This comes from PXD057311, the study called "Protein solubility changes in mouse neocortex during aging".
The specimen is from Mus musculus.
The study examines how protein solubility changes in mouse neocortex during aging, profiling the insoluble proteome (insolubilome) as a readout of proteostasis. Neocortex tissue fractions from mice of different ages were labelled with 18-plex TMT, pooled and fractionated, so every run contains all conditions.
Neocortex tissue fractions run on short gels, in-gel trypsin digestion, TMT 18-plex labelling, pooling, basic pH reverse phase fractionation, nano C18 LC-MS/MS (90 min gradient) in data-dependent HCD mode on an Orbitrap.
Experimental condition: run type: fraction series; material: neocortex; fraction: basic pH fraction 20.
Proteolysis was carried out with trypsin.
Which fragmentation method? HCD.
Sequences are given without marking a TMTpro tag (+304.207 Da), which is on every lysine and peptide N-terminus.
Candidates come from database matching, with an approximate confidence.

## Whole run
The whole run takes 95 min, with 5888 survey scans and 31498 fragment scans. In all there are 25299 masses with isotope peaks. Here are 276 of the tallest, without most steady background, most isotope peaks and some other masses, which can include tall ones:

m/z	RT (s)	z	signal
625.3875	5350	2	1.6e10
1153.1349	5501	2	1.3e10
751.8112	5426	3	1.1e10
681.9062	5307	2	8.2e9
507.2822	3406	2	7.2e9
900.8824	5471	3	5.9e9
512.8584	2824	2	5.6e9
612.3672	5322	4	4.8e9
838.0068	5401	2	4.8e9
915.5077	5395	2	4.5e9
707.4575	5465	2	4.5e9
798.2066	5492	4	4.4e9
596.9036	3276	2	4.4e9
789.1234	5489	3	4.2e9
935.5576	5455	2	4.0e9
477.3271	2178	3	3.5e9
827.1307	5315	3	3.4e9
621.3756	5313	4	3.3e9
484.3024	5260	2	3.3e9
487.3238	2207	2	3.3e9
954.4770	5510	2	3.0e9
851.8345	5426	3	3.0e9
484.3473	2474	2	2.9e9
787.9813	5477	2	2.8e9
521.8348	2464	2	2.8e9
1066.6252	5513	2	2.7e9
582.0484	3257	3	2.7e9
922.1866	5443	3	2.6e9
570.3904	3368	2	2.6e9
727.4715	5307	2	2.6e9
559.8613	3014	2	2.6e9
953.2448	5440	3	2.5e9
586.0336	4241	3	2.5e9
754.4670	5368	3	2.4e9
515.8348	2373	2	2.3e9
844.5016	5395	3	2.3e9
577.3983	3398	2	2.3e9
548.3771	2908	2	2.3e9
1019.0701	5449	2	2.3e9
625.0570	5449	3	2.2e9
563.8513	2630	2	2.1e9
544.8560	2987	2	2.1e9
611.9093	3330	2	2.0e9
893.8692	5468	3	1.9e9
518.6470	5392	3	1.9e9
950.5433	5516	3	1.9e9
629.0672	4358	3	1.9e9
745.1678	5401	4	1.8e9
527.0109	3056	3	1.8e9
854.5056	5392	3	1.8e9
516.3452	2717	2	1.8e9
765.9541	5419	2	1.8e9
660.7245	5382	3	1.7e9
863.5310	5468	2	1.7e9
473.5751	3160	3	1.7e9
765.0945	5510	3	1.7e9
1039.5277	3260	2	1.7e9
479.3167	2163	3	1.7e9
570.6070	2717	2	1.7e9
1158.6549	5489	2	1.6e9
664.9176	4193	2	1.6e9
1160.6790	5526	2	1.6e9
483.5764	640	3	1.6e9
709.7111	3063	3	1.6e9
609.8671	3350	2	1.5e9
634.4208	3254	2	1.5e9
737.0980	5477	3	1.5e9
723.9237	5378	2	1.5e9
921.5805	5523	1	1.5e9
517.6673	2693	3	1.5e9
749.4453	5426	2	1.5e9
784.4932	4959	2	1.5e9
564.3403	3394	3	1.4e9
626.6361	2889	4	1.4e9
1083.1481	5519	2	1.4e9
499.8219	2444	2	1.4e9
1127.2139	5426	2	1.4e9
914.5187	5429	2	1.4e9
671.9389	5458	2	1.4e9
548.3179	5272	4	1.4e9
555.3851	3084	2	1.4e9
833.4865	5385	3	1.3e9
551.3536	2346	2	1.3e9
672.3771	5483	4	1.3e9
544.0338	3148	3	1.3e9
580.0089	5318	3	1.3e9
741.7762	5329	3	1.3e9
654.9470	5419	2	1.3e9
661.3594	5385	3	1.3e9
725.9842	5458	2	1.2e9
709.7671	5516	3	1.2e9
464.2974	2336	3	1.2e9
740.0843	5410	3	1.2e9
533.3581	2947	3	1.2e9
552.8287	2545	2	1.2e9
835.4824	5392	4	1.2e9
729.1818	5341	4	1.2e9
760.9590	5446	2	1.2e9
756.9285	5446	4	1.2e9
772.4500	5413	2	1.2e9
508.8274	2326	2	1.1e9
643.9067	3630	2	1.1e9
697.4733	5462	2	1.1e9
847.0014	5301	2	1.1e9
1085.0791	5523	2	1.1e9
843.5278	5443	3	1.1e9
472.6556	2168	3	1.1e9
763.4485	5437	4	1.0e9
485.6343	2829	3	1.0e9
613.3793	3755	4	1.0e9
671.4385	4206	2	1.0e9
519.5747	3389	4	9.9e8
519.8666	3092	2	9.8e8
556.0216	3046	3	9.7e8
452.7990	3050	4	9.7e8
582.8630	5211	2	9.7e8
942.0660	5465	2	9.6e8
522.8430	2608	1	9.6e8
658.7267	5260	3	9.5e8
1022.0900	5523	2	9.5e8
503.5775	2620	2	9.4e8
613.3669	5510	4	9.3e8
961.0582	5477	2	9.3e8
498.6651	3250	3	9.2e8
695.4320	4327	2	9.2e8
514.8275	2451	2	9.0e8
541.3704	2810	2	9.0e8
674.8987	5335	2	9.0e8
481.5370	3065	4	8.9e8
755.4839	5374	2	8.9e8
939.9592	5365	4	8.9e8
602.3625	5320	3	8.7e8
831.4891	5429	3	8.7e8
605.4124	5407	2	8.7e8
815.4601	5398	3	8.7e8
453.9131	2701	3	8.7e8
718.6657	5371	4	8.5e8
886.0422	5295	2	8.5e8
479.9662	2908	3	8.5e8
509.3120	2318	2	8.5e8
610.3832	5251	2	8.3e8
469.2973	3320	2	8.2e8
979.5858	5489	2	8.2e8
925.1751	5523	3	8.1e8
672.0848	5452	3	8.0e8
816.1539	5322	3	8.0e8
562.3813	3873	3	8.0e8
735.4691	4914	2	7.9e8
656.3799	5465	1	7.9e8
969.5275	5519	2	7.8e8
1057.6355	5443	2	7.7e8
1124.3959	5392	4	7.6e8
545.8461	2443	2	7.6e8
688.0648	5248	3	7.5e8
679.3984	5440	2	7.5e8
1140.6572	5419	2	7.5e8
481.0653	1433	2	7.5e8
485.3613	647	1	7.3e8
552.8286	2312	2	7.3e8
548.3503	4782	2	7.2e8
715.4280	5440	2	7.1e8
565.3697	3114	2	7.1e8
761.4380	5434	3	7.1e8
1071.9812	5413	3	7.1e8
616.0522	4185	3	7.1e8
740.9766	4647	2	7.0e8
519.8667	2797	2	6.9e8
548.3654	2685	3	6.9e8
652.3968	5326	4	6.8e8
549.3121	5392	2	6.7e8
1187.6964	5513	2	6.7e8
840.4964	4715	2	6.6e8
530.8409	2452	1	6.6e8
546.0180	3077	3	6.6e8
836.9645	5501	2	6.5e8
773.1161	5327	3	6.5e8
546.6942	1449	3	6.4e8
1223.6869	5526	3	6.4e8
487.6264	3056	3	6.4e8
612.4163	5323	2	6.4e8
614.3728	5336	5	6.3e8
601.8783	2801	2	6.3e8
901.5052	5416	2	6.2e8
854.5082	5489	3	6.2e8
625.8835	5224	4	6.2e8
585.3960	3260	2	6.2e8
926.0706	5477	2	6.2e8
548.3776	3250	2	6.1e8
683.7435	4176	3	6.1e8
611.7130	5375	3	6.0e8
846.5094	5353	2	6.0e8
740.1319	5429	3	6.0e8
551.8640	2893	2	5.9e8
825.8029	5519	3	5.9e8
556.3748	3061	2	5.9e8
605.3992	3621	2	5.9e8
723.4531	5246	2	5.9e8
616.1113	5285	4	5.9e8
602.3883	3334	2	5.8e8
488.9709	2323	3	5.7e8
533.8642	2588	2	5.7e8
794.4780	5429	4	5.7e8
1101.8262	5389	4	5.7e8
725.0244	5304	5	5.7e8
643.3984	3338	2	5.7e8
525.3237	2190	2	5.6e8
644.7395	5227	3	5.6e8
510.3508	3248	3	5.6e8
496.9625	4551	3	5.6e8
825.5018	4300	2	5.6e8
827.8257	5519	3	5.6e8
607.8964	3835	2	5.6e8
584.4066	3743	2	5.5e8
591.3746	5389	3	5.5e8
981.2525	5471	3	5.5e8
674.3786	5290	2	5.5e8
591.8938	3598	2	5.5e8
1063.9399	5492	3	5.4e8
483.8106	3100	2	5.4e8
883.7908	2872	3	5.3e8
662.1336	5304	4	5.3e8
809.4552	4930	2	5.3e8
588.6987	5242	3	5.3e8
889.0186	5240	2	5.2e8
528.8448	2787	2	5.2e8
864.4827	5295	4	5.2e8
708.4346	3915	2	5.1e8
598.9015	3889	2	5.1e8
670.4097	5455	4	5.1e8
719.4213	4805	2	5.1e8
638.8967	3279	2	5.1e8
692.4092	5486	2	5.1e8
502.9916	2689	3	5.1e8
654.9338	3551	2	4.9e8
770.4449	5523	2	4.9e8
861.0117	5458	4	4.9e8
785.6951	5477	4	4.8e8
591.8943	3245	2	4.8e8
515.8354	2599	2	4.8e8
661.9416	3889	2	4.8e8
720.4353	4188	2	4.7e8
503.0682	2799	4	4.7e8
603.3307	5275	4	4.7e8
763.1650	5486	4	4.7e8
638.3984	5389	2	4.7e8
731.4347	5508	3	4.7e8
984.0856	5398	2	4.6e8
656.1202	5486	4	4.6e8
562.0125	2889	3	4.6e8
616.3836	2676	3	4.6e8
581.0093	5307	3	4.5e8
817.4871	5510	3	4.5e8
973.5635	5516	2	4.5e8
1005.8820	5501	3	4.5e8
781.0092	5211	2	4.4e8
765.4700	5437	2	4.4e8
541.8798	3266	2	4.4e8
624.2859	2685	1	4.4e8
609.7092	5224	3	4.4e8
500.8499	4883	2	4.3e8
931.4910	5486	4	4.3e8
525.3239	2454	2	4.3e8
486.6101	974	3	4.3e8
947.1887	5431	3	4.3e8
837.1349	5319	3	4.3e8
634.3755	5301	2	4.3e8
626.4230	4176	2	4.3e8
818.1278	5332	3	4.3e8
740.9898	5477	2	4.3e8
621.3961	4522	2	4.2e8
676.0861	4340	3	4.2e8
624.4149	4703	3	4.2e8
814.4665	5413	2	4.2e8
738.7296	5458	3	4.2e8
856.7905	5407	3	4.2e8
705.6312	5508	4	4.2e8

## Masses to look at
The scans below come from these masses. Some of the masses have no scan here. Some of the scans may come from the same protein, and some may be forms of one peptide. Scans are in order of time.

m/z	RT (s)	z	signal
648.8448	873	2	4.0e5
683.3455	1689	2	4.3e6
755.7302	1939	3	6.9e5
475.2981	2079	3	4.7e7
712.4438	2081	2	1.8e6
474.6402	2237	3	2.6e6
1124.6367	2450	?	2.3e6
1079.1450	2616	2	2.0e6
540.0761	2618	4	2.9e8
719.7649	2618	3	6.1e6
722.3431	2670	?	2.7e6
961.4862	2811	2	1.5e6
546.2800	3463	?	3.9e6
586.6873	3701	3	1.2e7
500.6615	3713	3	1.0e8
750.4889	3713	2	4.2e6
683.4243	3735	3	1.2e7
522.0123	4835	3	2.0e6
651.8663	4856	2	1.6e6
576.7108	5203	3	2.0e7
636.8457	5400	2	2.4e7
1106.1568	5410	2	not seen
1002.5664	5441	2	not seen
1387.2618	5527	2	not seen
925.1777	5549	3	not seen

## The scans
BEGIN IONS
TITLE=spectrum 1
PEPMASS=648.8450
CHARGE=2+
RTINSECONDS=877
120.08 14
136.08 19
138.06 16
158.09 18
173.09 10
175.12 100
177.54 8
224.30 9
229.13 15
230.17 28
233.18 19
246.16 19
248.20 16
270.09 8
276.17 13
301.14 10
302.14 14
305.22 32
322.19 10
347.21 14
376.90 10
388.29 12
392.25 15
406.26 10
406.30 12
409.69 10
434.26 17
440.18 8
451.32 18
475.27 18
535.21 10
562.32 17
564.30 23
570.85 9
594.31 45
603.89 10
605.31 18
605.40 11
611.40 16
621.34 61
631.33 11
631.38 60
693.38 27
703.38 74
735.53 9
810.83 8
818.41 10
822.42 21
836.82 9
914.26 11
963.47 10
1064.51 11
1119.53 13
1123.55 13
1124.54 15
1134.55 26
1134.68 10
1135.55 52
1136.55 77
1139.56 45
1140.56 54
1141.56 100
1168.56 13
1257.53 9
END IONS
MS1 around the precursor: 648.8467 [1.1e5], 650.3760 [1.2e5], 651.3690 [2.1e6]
Fragment matches: {"y1": 175.12, "y2": 246.16, "y3": 347.21, "y4": 475.27, "y6": 703.38, "y7": 818.41, "b1": 392.25, "b3": 594.31, "b4": 693.38, "b5": 822.42, "y1-NH3": 158.09, "y2-NH3": 229.13, "internal-SDV": 302.14, "whole tag": 305.22}
Candidate: SSDVEQTAR, firm

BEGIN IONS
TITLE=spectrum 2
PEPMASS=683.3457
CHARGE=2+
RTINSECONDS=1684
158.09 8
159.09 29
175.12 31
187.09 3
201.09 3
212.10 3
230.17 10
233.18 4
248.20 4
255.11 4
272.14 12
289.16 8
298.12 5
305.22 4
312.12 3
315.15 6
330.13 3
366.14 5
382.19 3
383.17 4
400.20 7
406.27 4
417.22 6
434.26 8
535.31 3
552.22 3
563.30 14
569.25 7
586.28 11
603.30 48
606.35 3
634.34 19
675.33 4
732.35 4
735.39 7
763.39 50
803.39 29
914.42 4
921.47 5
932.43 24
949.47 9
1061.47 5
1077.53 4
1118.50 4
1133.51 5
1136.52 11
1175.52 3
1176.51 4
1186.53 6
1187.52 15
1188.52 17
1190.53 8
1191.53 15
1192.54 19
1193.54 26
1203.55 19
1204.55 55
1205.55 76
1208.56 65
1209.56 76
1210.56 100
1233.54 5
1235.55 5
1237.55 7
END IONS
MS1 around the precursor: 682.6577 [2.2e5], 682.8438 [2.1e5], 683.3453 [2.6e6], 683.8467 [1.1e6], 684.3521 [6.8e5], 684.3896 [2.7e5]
Fragment matches: {"y1": 175.12, "y2": 289.16, "y3": 417.22, "y4": 603.30, "y5": 732.35, "y6": 803.39, "y7": 932.43, "b1": 434.26, "b2": 563.30, "b3": 634.34, "b4": 763.39, "b5": 949.47, "b6": 1077.53, "y1-NH3": 158.09, "y2-NH3": 272.14, "y3-NH3": 400.20, "y4-NH3": 586.28, "y7-H2O": 914.42, "a1": 406.27, "a2": 535.31, "a3": 606.35, "a4": 735.39, "a5": 921.47, "internal-EAE-H2O": 312.12, "internal-EAE": 330.13, "imm(W)": 159.09, "whole tag": 305.22}
Candidate: EEAEWQNR, firm

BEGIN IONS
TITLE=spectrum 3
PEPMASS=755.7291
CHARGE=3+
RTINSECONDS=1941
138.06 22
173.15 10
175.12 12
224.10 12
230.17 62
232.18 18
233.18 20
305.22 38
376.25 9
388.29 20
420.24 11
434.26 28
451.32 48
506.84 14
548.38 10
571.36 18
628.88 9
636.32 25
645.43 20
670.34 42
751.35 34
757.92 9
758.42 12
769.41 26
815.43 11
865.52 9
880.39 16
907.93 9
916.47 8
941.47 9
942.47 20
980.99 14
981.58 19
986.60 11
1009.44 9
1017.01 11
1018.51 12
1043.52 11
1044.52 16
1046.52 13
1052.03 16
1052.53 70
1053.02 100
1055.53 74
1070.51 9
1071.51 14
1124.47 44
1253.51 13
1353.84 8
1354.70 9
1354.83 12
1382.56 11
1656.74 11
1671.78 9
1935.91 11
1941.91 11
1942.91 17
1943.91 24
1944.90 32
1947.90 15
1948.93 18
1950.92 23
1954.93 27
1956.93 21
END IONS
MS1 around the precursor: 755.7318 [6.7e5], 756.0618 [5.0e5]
Fragment matches: {"y1": 451.32, "y3^2": 506.84, "y4^2": 571.36, "y5^2": 628.88, "y7^2": 757.92, "y8^2": 815.43, "y10^2": 916.47, "b1": 434.26, "b3": 636.32, "b4": 751.35, "b5": 880.39, "b6": 1009.44, "b7": 1124.47, "b8": 1253.51, "b9": 1382.56, "b10^2": 907.93, "whole tag": 305.22, "y7^2 M+1": 758.42}
Candidate: ESDDEEDEEKK, firm

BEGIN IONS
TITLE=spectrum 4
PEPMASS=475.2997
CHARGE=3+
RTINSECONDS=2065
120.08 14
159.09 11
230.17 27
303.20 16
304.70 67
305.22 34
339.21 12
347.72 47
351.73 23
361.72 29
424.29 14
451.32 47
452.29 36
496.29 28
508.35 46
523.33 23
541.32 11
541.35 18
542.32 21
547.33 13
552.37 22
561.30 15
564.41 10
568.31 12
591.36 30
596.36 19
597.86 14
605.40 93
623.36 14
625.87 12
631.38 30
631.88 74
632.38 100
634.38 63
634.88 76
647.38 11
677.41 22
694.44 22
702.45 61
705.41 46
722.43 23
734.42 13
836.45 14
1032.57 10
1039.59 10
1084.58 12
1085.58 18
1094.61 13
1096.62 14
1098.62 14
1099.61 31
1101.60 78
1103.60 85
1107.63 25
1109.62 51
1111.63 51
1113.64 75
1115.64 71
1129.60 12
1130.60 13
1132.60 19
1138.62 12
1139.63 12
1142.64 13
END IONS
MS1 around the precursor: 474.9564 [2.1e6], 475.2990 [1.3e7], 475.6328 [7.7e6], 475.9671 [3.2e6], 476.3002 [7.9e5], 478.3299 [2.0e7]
Fragment matches: {"y1": 451.32, "y2": 508.35, "y3": 605.40, "y3^2": 303.20, "y4": 702.45, "y4^2": 351.73, "b1": 452.29, "b2^2": 304.70, "b3": 722.43, "b3^2": 361.72, "b2-NH3": 591.36, "b3-NH3": 705.41, "a1": 424.29, "a3": 694.44, "imm(F)": 120.08, "whole tag": 305.22}
Candidate: FRNPPGK, firm

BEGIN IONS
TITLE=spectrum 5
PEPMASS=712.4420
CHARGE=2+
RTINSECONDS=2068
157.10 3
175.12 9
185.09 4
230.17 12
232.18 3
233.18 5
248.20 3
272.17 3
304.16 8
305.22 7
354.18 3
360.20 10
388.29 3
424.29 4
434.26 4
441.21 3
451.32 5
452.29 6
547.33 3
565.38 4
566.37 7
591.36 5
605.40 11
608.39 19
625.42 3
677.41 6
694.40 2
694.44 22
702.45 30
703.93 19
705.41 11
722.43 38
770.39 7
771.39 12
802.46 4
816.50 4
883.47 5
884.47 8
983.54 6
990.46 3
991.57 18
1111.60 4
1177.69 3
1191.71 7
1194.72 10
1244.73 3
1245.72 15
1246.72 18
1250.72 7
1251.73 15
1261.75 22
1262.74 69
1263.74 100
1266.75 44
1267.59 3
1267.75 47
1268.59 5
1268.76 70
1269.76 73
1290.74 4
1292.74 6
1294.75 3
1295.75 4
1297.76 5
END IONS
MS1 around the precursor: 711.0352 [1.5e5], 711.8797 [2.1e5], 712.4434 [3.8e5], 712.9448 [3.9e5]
Same neutral mass as scan 4, at another charge and at about the same time. The peaks in common include scan 4's b1, b3, y1, y3 and y4.
Fragment matches: {"y1": 451.32, "y3": 605.40, "y4": 702.45, "y5": 816.50, "b1": 452.29, "b2": 608.39, "b3": 722.43, "b2-NH3": 591.36, "b3-NH3": 705.41, "b4-NH3": 802.46, "a1": 424.29, "a3": 694.44, "precursor-NH3^2": 703.93, "whole tag": 305.22}
Candidate: FRNPPGK, firm

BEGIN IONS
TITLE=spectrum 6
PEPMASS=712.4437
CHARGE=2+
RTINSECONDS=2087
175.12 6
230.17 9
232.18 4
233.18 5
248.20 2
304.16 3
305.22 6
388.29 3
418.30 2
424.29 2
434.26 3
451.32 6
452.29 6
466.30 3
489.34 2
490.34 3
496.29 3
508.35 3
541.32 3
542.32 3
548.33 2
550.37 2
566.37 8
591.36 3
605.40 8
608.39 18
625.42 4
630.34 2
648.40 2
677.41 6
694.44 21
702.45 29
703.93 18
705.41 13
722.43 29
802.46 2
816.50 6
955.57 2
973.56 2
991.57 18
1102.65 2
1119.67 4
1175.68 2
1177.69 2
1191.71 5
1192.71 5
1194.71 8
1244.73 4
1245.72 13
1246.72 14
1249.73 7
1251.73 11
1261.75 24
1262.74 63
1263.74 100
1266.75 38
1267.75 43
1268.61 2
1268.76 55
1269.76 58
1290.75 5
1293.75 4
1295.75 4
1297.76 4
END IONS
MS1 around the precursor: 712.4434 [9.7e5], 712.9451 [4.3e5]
Same precursor as scan 5 and at about the same time. Recurring here: that scan's b1, b2, b3, y1, y3, y4 and y5.
Fragment matches: {"y1": 451.32, "y2": 508.35, "y3": 605.40, "y4": 702.45, "y5": 816.50, "b1": 452.29, "b2": 608.39, "b3": 722.43, "b6": 973.56, "y6-NH3": 955.57, "b2-NH3": 591.36, "b3-NH3": 705.41, "b4-NH3": 802.46, "a1": 424.29, "a3": 694.44, "precursor-NH3^2": 703.93, "whole tag": 305.22}
Candidate: FRNPPGK, firm

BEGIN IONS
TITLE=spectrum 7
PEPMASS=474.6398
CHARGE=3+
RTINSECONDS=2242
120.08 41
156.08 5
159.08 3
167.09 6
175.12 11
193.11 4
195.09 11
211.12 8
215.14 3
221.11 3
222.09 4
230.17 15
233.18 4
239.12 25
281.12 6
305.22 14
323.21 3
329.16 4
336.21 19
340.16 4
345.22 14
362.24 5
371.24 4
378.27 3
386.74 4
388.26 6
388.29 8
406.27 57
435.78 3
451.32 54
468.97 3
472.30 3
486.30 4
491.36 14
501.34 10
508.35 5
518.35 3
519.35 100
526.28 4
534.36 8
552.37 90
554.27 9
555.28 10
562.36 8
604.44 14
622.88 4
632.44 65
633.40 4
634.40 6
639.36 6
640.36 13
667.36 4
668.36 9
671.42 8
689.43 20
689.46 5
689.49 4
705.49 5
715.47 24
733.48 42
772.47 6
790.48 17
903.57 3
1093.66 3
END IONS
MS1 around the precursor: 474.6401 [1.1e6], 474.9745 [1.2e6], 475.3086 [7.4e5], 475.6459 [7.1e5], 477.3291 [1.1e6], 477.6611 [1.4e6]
Fragment matches: {"y1": 451.32, "y2": 552.37, "y3": 689.43, "y3^2": 345.22, "y4": 790.48, "y5": 903.57, "b1": 406.27, "b2": 519.35, "b3": 632.44, "b4": 733.48, "b5^2": 435.78, "b6^2": 486.30, "y2-H2O": 534.36, "y3-H2O": 671.42, "y3-H2O^2": 336.21, "y4-H2O": 772.47, "y4-H2O^2": 386.74, "b2-H2O": 501.34, "b4-H2O": 715.47, "a1": 378.27, "a2": 491.36, "a3": 604.44, "a4": 705.49, "internal-TH-CO": 211.12, "internal-IT": 215.14, "internal-TH-H2O": 221.11, "internal-TH": 239.12, "internal-THT": 340.16, "whole tag": 305.22}
Candidate: TLITHTK, firm

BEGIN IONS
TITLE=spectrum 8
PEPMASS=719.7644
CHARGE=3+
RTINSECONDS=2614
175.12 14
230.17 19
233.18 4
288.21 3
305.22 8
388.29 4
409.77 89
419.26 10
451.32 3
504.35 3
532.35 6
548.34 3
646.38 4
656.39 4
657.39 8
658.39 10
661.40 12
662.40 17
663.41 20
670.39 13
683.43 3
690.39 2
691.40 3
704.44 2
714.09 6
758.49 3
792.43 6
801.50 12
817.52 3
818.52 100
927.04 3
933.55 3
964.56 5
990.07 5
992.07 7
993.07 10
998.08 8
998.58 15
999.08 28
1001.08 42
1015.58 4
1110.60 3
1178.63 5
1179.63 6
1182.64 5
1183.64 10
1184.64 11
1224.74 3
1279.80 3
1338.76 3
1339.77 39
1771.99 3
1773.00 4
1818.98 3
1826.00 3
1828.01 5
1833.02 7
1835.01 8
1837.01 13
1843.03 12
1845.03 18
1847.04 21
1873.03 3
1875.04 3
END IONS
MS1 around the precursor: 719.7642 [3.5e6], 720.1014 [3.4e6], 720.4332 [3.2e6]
Fragment matches: {"y1": 175.12, "y4": 818.52, "y4^2": 409.77, "y5": 933.55, "y6^2": 683.43, "b1": 419.26, "b2": 532.35, "b4": 792.43, "b5": 1224.74, "b6": 1339.77, "b6^2": 670.39, "y3-NH3": 704.44, "y4-NH3": 801.50, "a2": 504.35, "precursor-NH3^3": 714.09, "internal-KD": 548.34, "whole tag": 305.22}
Candidate: NLMEKDPNKR, firm

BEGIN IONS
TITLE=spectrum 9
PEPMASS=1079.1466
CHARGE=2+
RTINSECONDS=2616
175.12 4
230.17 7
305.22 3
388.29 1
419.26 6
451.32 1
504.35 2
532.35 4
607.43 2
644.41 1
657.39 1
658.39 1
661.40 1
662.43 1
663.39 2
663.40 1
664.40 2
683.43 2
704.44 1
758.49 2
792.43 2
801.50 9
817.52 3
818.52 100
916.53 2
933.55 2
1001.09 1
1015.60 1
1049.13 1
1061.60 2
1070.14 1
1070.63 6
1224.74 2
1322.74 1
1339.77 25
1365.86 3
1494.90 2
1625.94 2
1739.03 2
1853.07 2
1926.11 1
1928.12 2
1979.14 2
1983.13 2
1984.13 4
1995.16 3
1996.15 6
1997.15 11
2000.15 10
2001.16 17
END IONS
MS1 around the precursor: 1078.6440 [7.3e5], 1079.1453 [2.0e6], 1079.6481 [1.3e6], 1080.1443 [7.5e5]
The same neutral mass as scan 8, in a different charge state and at about the same time. The peaks in common include that scan's b2, b4, b5, b6, y1, y4, y5 and y6^2.
Fragment matches: {"y1": 175.12, "y2": 607.43, "y4": 818.52, "y5": 933.55, "y6": 1365.86, "y6^2": 683.43, "y7": 1494.90, "y8": 1625.94, "y9": 1739.03, "b1": 419.26, "b2": 532.35, "b3": 663.39, "b4": 792.43, "b5": 1224.74, "b6": 1339.77, "y3-NH3": 704.44, "y4-NH3": 801.50, "y5-NH3": 916.53, "b6-NH3": 1322.74, "a2": 504.35, "precursor-H2O^2": 1070.14, "precursor-NH3^2": 1070.63, "internal-PNK": 644.41, "whole tag": 305.22}
Candidate: NLMEKDPNKR, firm

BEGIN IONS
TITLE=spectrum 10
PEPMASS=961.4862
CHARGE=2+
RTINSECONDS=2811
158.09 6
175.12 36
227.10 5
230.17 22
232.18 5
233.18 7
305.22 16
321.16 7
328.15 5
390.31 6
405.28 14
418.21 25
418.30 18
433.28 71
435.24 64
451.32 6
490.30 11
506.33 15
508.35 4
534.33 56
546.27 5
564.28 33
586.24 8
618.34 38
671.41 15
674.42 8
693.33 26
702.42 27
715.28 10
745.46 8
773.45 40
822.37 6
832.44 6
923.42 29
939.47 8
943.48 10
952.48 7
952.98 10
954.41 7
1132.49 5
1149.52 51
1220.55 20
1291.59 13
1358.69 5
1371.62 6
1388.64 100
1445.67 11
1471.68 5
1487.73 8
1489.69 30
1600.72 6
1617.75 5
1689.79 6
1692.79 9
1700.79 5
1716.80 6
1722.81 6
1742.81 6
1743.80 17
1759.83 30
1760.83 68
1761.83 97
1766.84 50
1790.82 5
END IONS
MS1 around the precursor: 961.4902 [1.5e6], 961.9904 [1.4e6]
Fragment matches: {"y1": 175.12, "y3": 435.24, "y4": 564.28, "y5": 693.33, "y6": 822.37, "y7": 923.42, "y9": 1149.52, "y10": 1220.55, "y11": 1291.59, "y12": 1388.64, "y13": 1489.69, "b1": 433.28, "b2": 534.33, "b4": 702.42, "b5": 773.45, "b10": 1358.69, "b11": 1487.73, "y1-NH3": 158.09, "y2-NH3": 321.16, "y3-NH3": 418.21, "y4-H2O": 546.27, "y9-NH3": 1132.49, "y12-NH3": 1371.62, "y13-H2O": 1471.68, "a1": 405.28, "a2": 506.33, "a4": 674.42, "a5": 745.46, "precursor-H2O^2": 952.48, "precursor-NH3^2": 952.98, "internal-PE": 227.10, "internal-PET": 328.15, "internal-PETEE": 586.24, "internal-PETEEE": 715.28, "whole tag": 305.22}
Candidate: QTPAAPETEEEPYR, firm

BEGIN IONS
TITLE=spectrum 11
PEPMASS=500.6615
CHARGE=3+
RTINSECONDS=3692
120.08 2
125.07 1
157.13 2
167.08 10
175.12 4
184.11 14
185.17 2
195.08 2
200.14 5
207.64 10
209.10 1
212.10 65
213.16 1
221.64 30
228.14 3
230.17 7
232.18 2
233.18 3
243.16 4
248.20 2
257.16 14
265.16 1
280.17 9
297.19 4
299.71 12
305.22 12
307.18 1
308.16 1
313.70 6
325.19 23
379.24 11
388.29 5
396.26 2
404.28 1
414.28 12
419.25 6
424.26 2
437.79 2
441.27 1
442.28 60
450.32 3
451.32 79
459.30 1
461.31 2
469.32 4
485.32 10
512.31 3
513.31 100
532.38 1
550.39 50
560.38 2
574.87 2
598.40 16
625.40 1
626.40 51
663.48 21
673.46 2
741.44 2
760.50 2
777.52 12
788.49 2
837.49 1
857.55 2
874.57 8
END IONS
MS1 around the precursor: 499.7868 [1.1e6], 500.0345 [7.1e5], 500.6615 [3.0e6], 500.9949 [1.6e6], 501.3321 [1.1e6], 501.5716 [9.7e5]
Fragment matches: {"y1": 451.32, "y2": 550.39, "y3": 663.48, "y4": 777.52, "y5": 874.57, "y5^2": 437.79, "b1": 442.28, "b1^2": 221.64, "b2": 513.31, "b2^2": 257.16, "b3": 626.40, "b3^2": 313.70, "b5": 837.49, "b5^2": 419.25, "y2-H2O": 532.38, "y4-NH3": 760.50, "y5-NH3": 857.55, "a1": 414.28, "a2": 485.32, "a3": 598.40, "internal-PN-CO": 184.11, "internal-LV-CO": 185.17, "internal-NL-CO": 200.14, "internal-PN": 212.10, "internal-LV": 213.16, "internal-NL": 228.14, "internal-IPN": 325.19, "internal-PNLV": 424.26, "whole tag": 305.22}
Candidate: HAIPNLVK, firm

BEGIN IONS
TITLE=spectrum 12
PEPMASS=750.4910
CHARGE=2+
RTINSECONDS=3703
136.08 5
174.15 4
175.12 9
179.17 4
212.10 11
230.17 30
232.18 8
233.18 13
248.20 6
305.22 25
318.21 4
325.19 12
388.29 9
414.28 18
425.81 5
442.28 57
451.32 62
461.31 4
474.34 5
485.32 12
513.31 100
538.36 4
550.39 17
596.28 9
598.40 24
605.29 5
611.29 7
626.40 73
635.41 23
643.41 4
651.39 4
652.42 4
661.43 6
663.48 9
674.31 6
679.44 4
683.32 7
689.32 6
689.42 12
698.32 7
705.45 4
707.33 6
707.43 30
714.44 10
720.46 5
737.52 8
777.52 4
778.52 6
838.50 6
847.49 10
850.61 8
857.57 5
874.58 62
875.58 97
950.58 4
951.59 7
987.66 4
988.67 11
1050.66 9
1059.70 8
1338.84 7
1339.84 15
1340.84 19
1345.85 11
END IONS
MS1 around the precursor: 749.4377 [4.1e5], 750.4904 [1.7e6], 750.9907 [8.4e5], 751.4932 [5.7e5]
The same neutral mass as scan 11, in a different charge state and at about the same time. Shared peaks include that scan's b1, b2, b3, y1, y2, y3, y4 and y5.
Fragment matches: {"y1": 451.32, "y2": 550.39, "y3": 663.48, "y4": 777.52, "y5": 874.58, "y6": 987.66, "b1": 442.28, "b2": 513.31, "b3": 626.40, "b6": 950.58, "a1": 414.28, "a2": 485.32, "a3": 598.40, "internal-PN": 212.10, "internal-IPN": 325.19, "whole tag": 305.22}
Candidate: HAIPNLVK, firm

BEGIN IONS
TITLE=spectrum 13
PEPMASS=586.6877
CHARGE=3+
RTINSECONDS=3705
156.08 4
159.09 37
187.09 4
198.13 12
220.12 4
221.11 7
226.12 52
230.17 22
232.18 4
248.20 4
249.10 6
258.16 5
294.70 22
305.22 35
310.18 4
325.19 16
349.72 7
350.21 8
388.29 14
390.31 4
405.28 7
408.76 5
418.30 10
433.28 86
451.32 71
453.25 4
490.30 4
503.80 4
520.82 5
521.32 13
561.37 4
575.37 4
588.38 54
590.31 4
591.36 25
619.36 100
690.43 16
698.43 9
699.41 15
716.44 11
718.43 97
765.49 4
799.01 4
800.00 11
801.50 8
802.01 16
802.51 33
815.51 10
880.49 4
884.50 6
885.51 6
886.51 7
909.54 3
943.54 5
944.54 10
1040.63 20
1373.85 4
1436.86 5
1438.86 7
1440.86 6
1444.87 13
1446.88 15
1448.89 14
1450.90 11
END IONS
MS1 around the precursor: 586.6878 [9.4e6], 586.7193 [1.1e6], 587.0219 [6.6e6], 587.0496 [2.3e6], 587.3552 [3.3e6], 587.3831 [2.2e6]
Fragment matches: {"y1": 451.32, "y2": 588.38, "y2^2": 294.70, "y3": 716.44, "y4": 815.51, "y6": 1040.63, "y6^2": 520.82, "b1": 433.28, "b2": 619.36, "b3": 718.43, "b5": 943.54, "y3-H2O": 698.43, "y3-NH3": 699.41, "y3-NH3^2": 350.21, "a1": 405.28, "a2": 591.36, "a3": 690.43, "internal-PQ-CO": 198.13, "internal-PQ": 226.12, "internal-VPQ": 325.19, "internal-PQVQ": 453.25, "internal-PQVQH": 590.31, "imm(W)": 159.09, "whole tag": 305.22}
Candidate: QWVPQVQHK, firm

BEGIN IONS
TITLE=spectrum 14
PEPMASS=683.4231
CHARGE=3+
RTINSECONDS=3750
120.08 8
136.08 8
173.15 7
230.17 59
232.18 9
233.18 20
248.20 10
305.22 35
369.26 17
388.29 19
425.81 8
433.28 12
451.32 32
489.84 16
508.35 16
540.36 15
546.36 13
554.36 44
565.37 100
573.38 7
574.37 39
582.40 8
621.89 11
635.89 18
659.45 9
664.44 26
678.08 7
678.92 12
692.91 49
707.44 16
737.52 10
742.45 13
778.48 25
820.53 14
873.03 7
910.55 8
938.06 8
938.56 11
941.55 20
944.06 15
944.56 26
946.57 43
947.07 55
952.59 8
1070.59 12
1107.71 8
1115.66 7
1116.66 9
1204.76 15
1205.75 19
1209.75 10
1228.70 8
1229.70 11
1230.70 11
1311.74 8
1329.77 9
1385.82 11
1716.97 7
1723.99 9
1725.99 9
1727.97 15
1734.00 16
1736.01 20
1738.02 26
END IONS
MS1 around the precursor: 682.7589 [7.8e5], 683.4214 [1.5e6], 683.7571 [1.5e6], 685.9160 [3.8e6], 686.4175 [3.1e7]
Fragment matches: {"y1": 451.32, "y2": 508.35, "y3": 565.37, "y4": 664.44, "y5": 778.48, "y6": 941.55, "y7": 1070.59, "y9": 1311.74, "b1": 737.52, "b1^2": 369.26, "b2^2": 425.81, "b3^2": 489.84, "b4": 1107.71, "b4^2": 554.36, "b5^2": 635.89, "b6^2": 692.91, "b7^2": 742.45, "imm(Y)": 136.08, "whole tag": 305.22}
Candidate: KLQEYNVGGK, firm

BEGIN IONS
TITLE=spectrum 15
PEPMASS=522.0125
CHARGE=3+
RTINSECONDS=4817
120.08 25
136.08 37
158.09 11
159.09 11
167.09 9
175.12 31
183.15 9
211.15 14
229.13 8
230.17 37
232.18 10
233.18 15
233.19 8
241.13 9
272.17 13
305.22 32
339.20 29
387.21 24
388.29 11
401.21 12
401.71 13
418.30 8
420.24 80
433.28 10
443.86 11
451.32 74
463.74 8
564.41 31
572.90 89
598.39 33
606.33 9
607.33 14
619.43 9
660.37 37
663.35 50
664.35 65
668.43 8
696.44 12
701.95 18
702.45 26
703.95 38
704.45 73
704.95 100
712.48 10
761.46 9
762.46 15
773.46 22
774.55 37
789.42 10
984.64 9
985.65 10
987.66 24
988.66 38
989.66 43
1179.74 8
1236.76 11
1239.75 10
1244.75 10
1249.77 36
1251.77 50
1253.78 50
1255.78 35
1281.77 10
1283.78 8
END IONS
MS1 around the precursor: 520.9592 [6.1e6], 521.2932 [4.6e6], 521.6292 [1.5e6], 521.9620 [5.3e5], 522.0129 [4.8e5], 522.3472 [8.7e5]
Fragment matches: {"y1": 451.32, "y2": 564.41, "y4": 774.55, "y7^2": 572.90, "b1": 420.24, "b3^2": 339.20, "b3-NH3": 660.37, "b4-NH3": 773.46, "whole tag": 305.22}
Candidate: DTRIPLLK, firm

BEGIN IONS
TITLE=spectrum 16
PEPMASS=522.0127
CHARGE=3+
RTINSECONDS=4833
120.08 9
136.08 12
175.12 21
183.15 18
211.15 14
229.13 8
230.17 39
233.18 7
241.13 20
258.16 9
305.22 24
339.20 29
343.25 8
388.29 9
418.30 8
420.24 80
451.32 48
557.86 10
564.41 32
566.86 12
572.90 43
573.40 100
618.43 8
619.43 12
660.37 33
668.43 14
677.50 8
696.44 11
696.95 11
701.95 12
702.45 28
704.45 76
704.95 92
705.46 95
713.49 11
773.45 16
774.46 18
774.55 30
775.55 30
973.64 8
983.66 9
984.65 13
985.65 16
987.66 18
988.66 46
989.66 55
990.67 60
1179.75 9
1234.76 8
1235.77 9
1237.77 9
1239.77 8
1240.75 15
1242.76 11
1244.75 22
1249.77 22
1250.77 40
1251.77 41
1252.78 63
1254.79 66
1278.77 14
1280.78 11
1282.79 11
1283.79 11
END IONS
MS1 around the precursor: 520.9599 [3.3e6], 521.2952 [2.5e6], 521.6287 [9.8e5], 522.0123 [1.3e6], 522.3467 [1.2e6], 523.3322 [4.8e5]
The same precursor as scan 15 and at about the same time. The peaks in common include scan 15's b1, b3^2, y1, y2, y4 and y7^2.
Fragment matches: {"y1": 451.32, "y2": 564.41, "y3": 677.50, "y4": 774.55, "y7^2": 572.90, "b1": 420.24, "b3^2": 339.20, "b3-NH3": 660.37, "b4-NH3": 773.45, "whole tag": 305.22, "y4 M+1": 775.55}
Candidate: DTRIPLLK, firm

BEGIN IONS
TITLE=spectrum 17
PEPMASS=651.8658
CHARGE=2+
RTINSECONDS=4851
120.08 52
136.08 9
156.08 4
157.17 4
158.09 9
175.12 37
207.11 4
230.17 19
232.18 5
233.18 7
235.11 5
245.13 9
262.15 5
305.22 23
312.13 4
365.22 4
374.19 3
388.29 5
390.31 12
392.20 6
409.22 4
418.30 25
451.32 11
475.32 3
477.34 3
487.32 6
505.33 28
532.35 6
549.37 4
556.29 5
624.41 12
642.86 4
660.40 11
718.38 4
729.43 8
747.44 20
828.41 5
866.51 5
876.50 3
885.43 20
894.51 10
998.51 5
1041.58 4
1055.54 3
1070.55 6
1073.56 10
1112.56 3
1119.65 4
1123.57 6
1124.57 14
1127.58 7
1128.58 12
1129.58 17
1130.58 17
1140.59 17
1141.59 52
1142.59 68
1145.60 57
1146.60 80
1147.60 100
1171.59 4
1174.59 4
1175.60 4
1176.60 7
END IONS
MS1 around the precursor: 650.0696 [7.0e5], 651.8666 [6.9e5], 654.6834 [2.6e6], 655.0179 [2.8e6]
Fragment matches: {"y1": 175.12, "y2": 262.15, "y3": 409.22, "y4": 556.29, "y7": 828.41, "y8": 885.43, "b1": 418.30, "b2": 475.32, "b3": 532.35, "b4": 660.40, "b5": 747.44, "b6": 894.51, "b7": 1041.58, "y1-NH3": 158.09, "y2-NH3": 245.13, "y3-NH3": 392.20, "b5-H2O": 729.43, "b6-H2O": 876.50, "a1": 390.31, "a6": 866.51, "precursor-H2O^2": 642.86, "imm(F)": 120.08, "whole tag": 305.22}
Candidate: LGGQSFFSR, firm

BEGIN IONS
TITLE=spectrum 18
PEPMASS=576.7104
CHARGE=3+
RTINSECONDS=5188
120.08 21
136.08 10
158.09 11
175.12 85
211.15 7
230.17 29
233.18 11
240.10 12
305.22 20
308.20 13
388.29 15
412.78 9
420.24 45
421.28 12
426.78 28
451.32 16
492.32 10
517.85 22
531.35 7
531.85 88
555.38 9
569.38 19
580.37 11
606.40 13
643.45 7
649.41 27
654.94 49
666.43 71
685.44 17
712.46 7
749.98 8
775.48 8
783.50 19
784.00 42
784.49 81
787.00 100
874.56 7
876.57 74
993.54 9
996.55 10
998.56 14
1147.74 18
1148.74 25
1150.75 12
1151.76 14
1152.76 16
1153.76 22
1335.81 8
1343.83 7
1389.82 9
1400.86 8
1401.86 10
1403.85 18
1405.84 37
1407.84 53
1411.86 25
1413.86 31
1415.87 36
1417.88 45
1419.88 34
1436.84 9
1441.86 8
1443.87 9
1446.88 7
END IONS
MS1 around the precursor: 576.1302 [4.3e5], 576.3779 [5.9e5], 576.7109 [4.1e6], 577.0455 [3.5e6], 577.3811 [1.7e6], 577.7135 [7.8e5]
Fragment matches: {"y1": 175.12, "y5": 569.38, "y6": 666.43, "y8": 876.57, "y9^2": 654.94, "b1": 420.24, "b2^2": 426.78, "b4^2": 531.85, "b5^2": 580.37, "b7^2": 685.44, "y1-NH3": 158.09, "y6-NH3": 649.41, "internal-PLP": 308.20, "internal-LPPL": 421.28, "internal-PPLLA": 492.32, "internal-KPL": 643.45, "whole tag": 305.22}
Candidate: DKPLPPLLAR, firm

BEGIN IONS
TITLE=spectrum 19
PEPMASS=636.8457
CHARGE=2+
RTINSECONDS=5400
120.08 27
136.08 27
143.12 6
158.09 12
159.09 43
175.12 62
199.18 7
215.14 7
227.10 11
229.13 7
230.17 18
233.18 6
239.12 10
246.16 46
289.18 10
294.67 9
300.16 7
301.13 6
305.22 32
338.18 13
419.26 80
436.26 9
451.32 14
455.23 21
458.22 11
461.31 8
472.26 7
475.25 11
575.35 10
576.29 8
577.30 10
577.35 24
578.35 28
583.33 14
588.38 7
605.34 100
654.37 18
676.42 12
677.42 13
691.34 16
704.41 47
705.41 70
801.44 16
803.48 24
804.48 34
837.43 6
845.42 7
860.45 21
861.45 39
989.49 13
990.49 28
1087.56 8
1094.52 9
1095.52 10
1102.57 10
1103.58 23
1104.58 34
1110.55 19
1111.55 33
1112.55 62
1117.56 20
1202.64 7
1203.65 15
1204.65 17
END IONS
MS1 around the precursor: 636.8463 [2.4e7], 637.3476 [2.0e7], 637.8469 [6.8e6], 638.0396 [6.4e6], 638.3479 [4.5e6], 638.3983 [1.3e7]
Fragment matches: {"y1": 175.12, "y2": 246.16, "y4": 472.26, "y7": 837.43, "b1": 436.26, "b2": 583.33, "b3": 654.37, "b4": 801.44, "y1-NH3": 158.09, "y2-NH3": 229.13, "y4-NH3": 455.23, "imm(F)": 120.08, "whole tag": 305.22}
Candidate: MFAFPEAR, firm
Probable co-eluting peptide: NWVVLEGLNTHYR (3+, m/z 635.69): y2 338.18, y3 475.25, y4 576.29, b2 605.34, b3 704.41, b4 803.48, y7 860.45, y8 989.49, y9 1102.57

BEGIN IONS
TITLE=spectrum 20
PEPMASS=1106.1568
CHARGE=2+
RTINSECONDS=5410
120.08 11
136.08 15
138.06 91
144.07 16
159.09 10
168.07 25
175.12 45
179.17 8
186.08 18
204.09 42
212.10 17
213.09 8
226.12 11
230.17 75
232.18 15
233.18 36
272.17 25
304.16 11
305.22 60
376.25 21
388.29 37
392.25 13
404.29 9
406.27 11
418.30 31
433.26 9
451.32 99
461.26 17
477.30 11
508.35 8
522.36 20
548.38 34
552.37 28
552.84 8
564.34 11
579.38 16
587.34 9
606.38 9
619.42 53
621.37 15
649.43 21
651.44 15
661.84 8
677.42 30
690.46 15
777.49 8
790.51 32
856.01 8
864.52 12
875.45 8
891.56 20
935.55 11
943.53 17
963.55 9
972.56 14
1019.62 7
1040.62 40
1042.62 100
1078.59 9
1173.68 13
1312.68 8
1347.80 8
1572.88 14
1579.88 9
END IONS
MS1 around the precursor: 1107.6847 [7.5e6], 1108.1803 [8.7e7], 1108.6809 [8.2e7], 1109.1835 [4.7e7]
Fragment matches: {"y1": 451.32, "y2": 522.36, "y3": 619.42, "y4": 690.46, "y5": 777.49, "y6": 864.52, "y7": 935.55, "b1": 376.25, "b2": 477.30, "b3": 564.34, "b4": 677.42, "b5": 790.51, "b6": 891.56, "b7": 1019.62, "b11": 1347.80, "a4": 649.43, "whole tag": 305.22}
Candidate: ATSLLTQSGLASSAPAK, firm

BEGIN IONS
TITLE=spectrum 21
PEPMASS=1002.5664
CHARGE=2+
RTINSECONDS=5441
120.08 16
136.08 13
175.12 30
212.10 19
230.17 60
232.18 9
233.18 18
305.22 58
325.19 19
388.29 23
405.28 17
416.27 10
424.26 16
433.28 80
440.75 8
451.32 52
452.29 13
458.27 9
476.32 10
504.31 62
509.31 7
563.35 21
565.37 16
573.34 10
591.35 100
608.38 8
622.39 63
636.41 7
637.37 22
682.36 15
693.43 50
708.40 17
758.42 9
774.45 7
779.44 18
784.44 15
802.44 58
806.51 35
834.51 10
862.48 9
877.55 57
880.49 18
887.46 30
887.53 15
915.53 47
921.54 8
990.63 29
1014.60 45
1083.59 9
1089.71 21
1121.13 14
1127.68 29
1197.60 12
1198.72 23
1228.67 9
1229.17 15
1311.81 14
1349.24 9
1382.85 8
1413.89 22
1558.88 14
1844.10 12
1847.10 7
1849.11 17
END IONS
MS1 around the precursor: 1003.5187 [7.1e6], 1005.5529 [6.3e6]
Fragment matches: {"y1": 451.32, "y3": 636.41, "y5": 834.51, "y6": 921.54, "b2": 509.31, "b5": 784.44, "b8": 1083.59, "y10-H2O^2": 637.37, "imm(F)": 120.08, "whole tag": 305.22}
Candidate: GFGFAIADSPTGQK, fair

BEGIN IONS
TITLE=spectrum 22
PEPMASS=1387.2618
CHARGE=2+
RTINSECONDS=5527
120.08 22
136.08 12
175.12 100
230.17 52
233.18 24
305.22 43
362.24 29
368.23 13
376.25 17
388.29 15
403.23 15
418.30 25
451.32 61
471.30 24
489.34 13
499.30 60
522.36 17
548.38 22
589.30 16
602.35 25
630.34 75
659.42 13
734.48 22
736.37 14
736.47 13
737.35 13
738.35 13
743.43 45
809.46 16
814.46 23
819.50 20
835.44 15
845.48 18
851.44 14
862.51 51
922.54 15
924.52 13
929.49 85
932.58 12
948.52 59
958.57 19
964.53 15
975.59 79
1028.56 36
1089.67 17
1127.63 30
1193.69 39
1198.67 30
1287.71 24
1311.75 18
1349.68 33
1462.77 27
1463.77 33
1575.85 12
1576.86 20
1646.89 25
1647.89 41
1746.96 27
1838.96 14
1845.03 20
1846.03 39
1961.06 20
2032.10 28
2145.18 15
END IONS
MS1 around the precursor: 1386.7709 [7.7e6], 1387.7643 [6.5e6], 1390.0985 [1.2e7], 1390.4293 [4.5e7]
Fragment matches: {"y1": 175.12, "y3": 403.23, "y5": 589.30, "y6": 736.37, "y7": 835.44, "y8": 948.52, "y12": 1349.68, "y13": 1462.77, "y14": 1575.85, "y15": 1646.89, "y17": 1845.03, "b1": 362.24, "b2": 499.30, "b3": 630.34, "b4": 743.43, "b5": 814.46, "b6": 929.49, "b7": 1028.56, "b8": 1127.63, "b9": 1198.67, "b10": 1311.75, "a2": 471.30, "a3": 602.35, "imm(F)": 120.08, "whole tag": 305.22, "y13 M+1": 1463.77, "y14 M+1": 1576.86, "y15 M+1": 1647.89, "y17 M+1": 1846.03}
Candidate: GHMLADVVAIIGTQDIVFGEIDR, firm

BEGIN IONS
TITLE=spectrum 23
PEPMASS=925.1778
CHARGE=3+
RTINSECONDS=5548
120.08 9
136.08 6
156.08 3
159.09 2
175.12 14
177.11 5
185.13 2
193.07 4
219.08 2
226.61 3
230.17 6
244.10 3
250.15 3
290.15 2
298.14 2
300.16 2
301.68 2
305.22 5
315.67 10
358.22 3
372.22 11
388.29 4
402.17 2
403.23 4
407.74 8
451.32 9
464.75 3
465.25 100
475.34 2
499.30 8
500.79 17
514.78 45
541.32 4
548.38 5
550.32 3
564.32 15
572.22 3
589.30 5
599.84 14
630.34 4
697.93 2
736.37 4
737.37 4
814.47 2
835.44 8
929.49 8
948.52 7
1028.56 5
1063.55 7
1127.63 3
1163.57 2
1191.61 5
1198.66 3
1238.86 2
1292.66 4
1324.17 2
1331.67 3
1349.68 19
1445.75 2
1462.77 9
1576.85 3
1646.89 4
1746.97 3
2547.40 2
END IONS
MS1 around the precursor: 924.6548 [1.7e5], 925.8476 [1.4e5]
Same neutral mass as scan 22, in a different charge state and at about the same time. The peaks in common include scan 22's y3, y5, y6, y7, y8, y12, y13 and y15.
Fragment matches: {"y1": 175.12, "y2": 290.15, "y3": 403.23, "y5": 589.30, "y6": 736.37, "y7": 835.44, "y8": 948.52, "y9": 1063.55, "y10": 1191.61, "y11": 1292.66, "y12": 1349.68, "y13": 1462.77, "y15": 1646.89, "b2": 499.30, "b2^2": 250.15, "b3": 630.34, "b3^2": 315.67, "b4^2": 372.22, "b5": 814.47, "b5^2": 407.74, "b6": 929.49, "b6^2": 465.25, "b7": 1028.56, "b7^2": 514.78, "b8": 1127.63, "b8^2": 564.32, "b9": 1198.66, "b9^2": 599.84, "y12-H2O": 1331.67, "y13-NH3": 1445.75, "internal-LA": 185.13, "internal-QD": 244.10, "internal-LAD": 300.16, "internal-GTQD": 402.17, "imm(F)": 120.08, "whole tag": 305.22}
Candidate: GHMLADVVAIIGTQDIVFGEIDR, firm

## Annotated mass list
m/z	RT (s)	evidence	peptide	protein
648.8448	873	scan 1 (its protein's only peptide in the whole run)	SSDVEQTAR	Nek1 (rests on one peptide)
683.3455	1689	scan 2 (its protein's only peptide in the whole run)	EEAEWQNR	Lrsam1 (rests on one peptide)
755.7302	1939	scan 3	ESDDEEDEEKK	Tmem132b
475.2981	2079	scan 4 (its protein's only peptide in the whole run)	FRNPPGK	Tmem30a (rests on one peptide)
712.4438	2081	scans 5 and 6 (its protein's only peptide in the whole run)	FRNPPGK	Tmem30a (rests on one peptide)
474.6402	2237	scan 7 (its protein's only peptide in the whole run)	TLITHTK	Gusb (rests on one peptide)
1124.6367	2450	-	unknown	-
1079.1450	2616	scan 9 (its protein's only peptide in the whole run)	NLMEKDPNKR	Camk1d (rests on one peptide)
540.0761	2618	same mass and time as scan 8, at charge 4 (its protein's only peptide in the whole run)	NLMEKDPNKR	Camk1d (rests on one peptide)
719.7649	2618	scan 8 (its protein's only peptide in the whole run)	NLMEKDPNKR	Camk1d (rests on one peptide)
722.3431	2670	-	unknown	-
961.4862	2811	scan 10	QTPAAPETEEEPYR	Mtx1
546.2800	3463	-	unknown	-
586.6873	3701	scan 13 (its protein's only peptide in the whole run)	QWVPQVQHK	Clip3 (rests on one peptide)
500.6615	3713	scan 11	HAIPNLVK	Ctnnd1
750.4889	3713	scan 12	HAIPNLVK	Ctnnd1
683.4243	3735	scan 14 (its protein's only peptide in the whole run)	KLQEYNVGGK	Bag6 (rests on one peptide)
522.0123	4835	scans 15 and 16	DTRIPLLK	Gdpd1
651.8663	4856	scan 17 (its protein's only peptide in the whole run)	LGGQSFFSR	Kics2 (rests on one peptide)
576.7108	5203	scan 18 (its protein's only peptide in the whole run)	DKPLPPLLAR	Chd4 (or a close relative) (rests on one peptide)
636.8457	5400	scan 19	MFAFPEAR	Tmem132b
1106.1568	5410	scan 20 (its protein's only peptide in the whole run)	ATSLLTQSGLASSAPAK	Rsl1d1 (rests on one peptide)
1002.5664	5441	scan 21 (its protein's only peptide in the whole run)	GFGFAIADSPTGQK (uncertain)	Magi3, if the peptide is right (rests on one peptide)
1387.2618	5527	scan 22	GHMLADVVAIIGTQDIVFGEIDR	Ndufs2
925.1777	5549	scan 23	GHMLADVVAIIGTQDIVFGEIDR	Ndufs2

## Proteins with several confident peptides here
- Scans 3 and 19: 2 peptides of Transmembrane protein 132B (Tmem132b, F7BAB2). These scans cover residues 164-171 and 550-560 of its 1078 residues.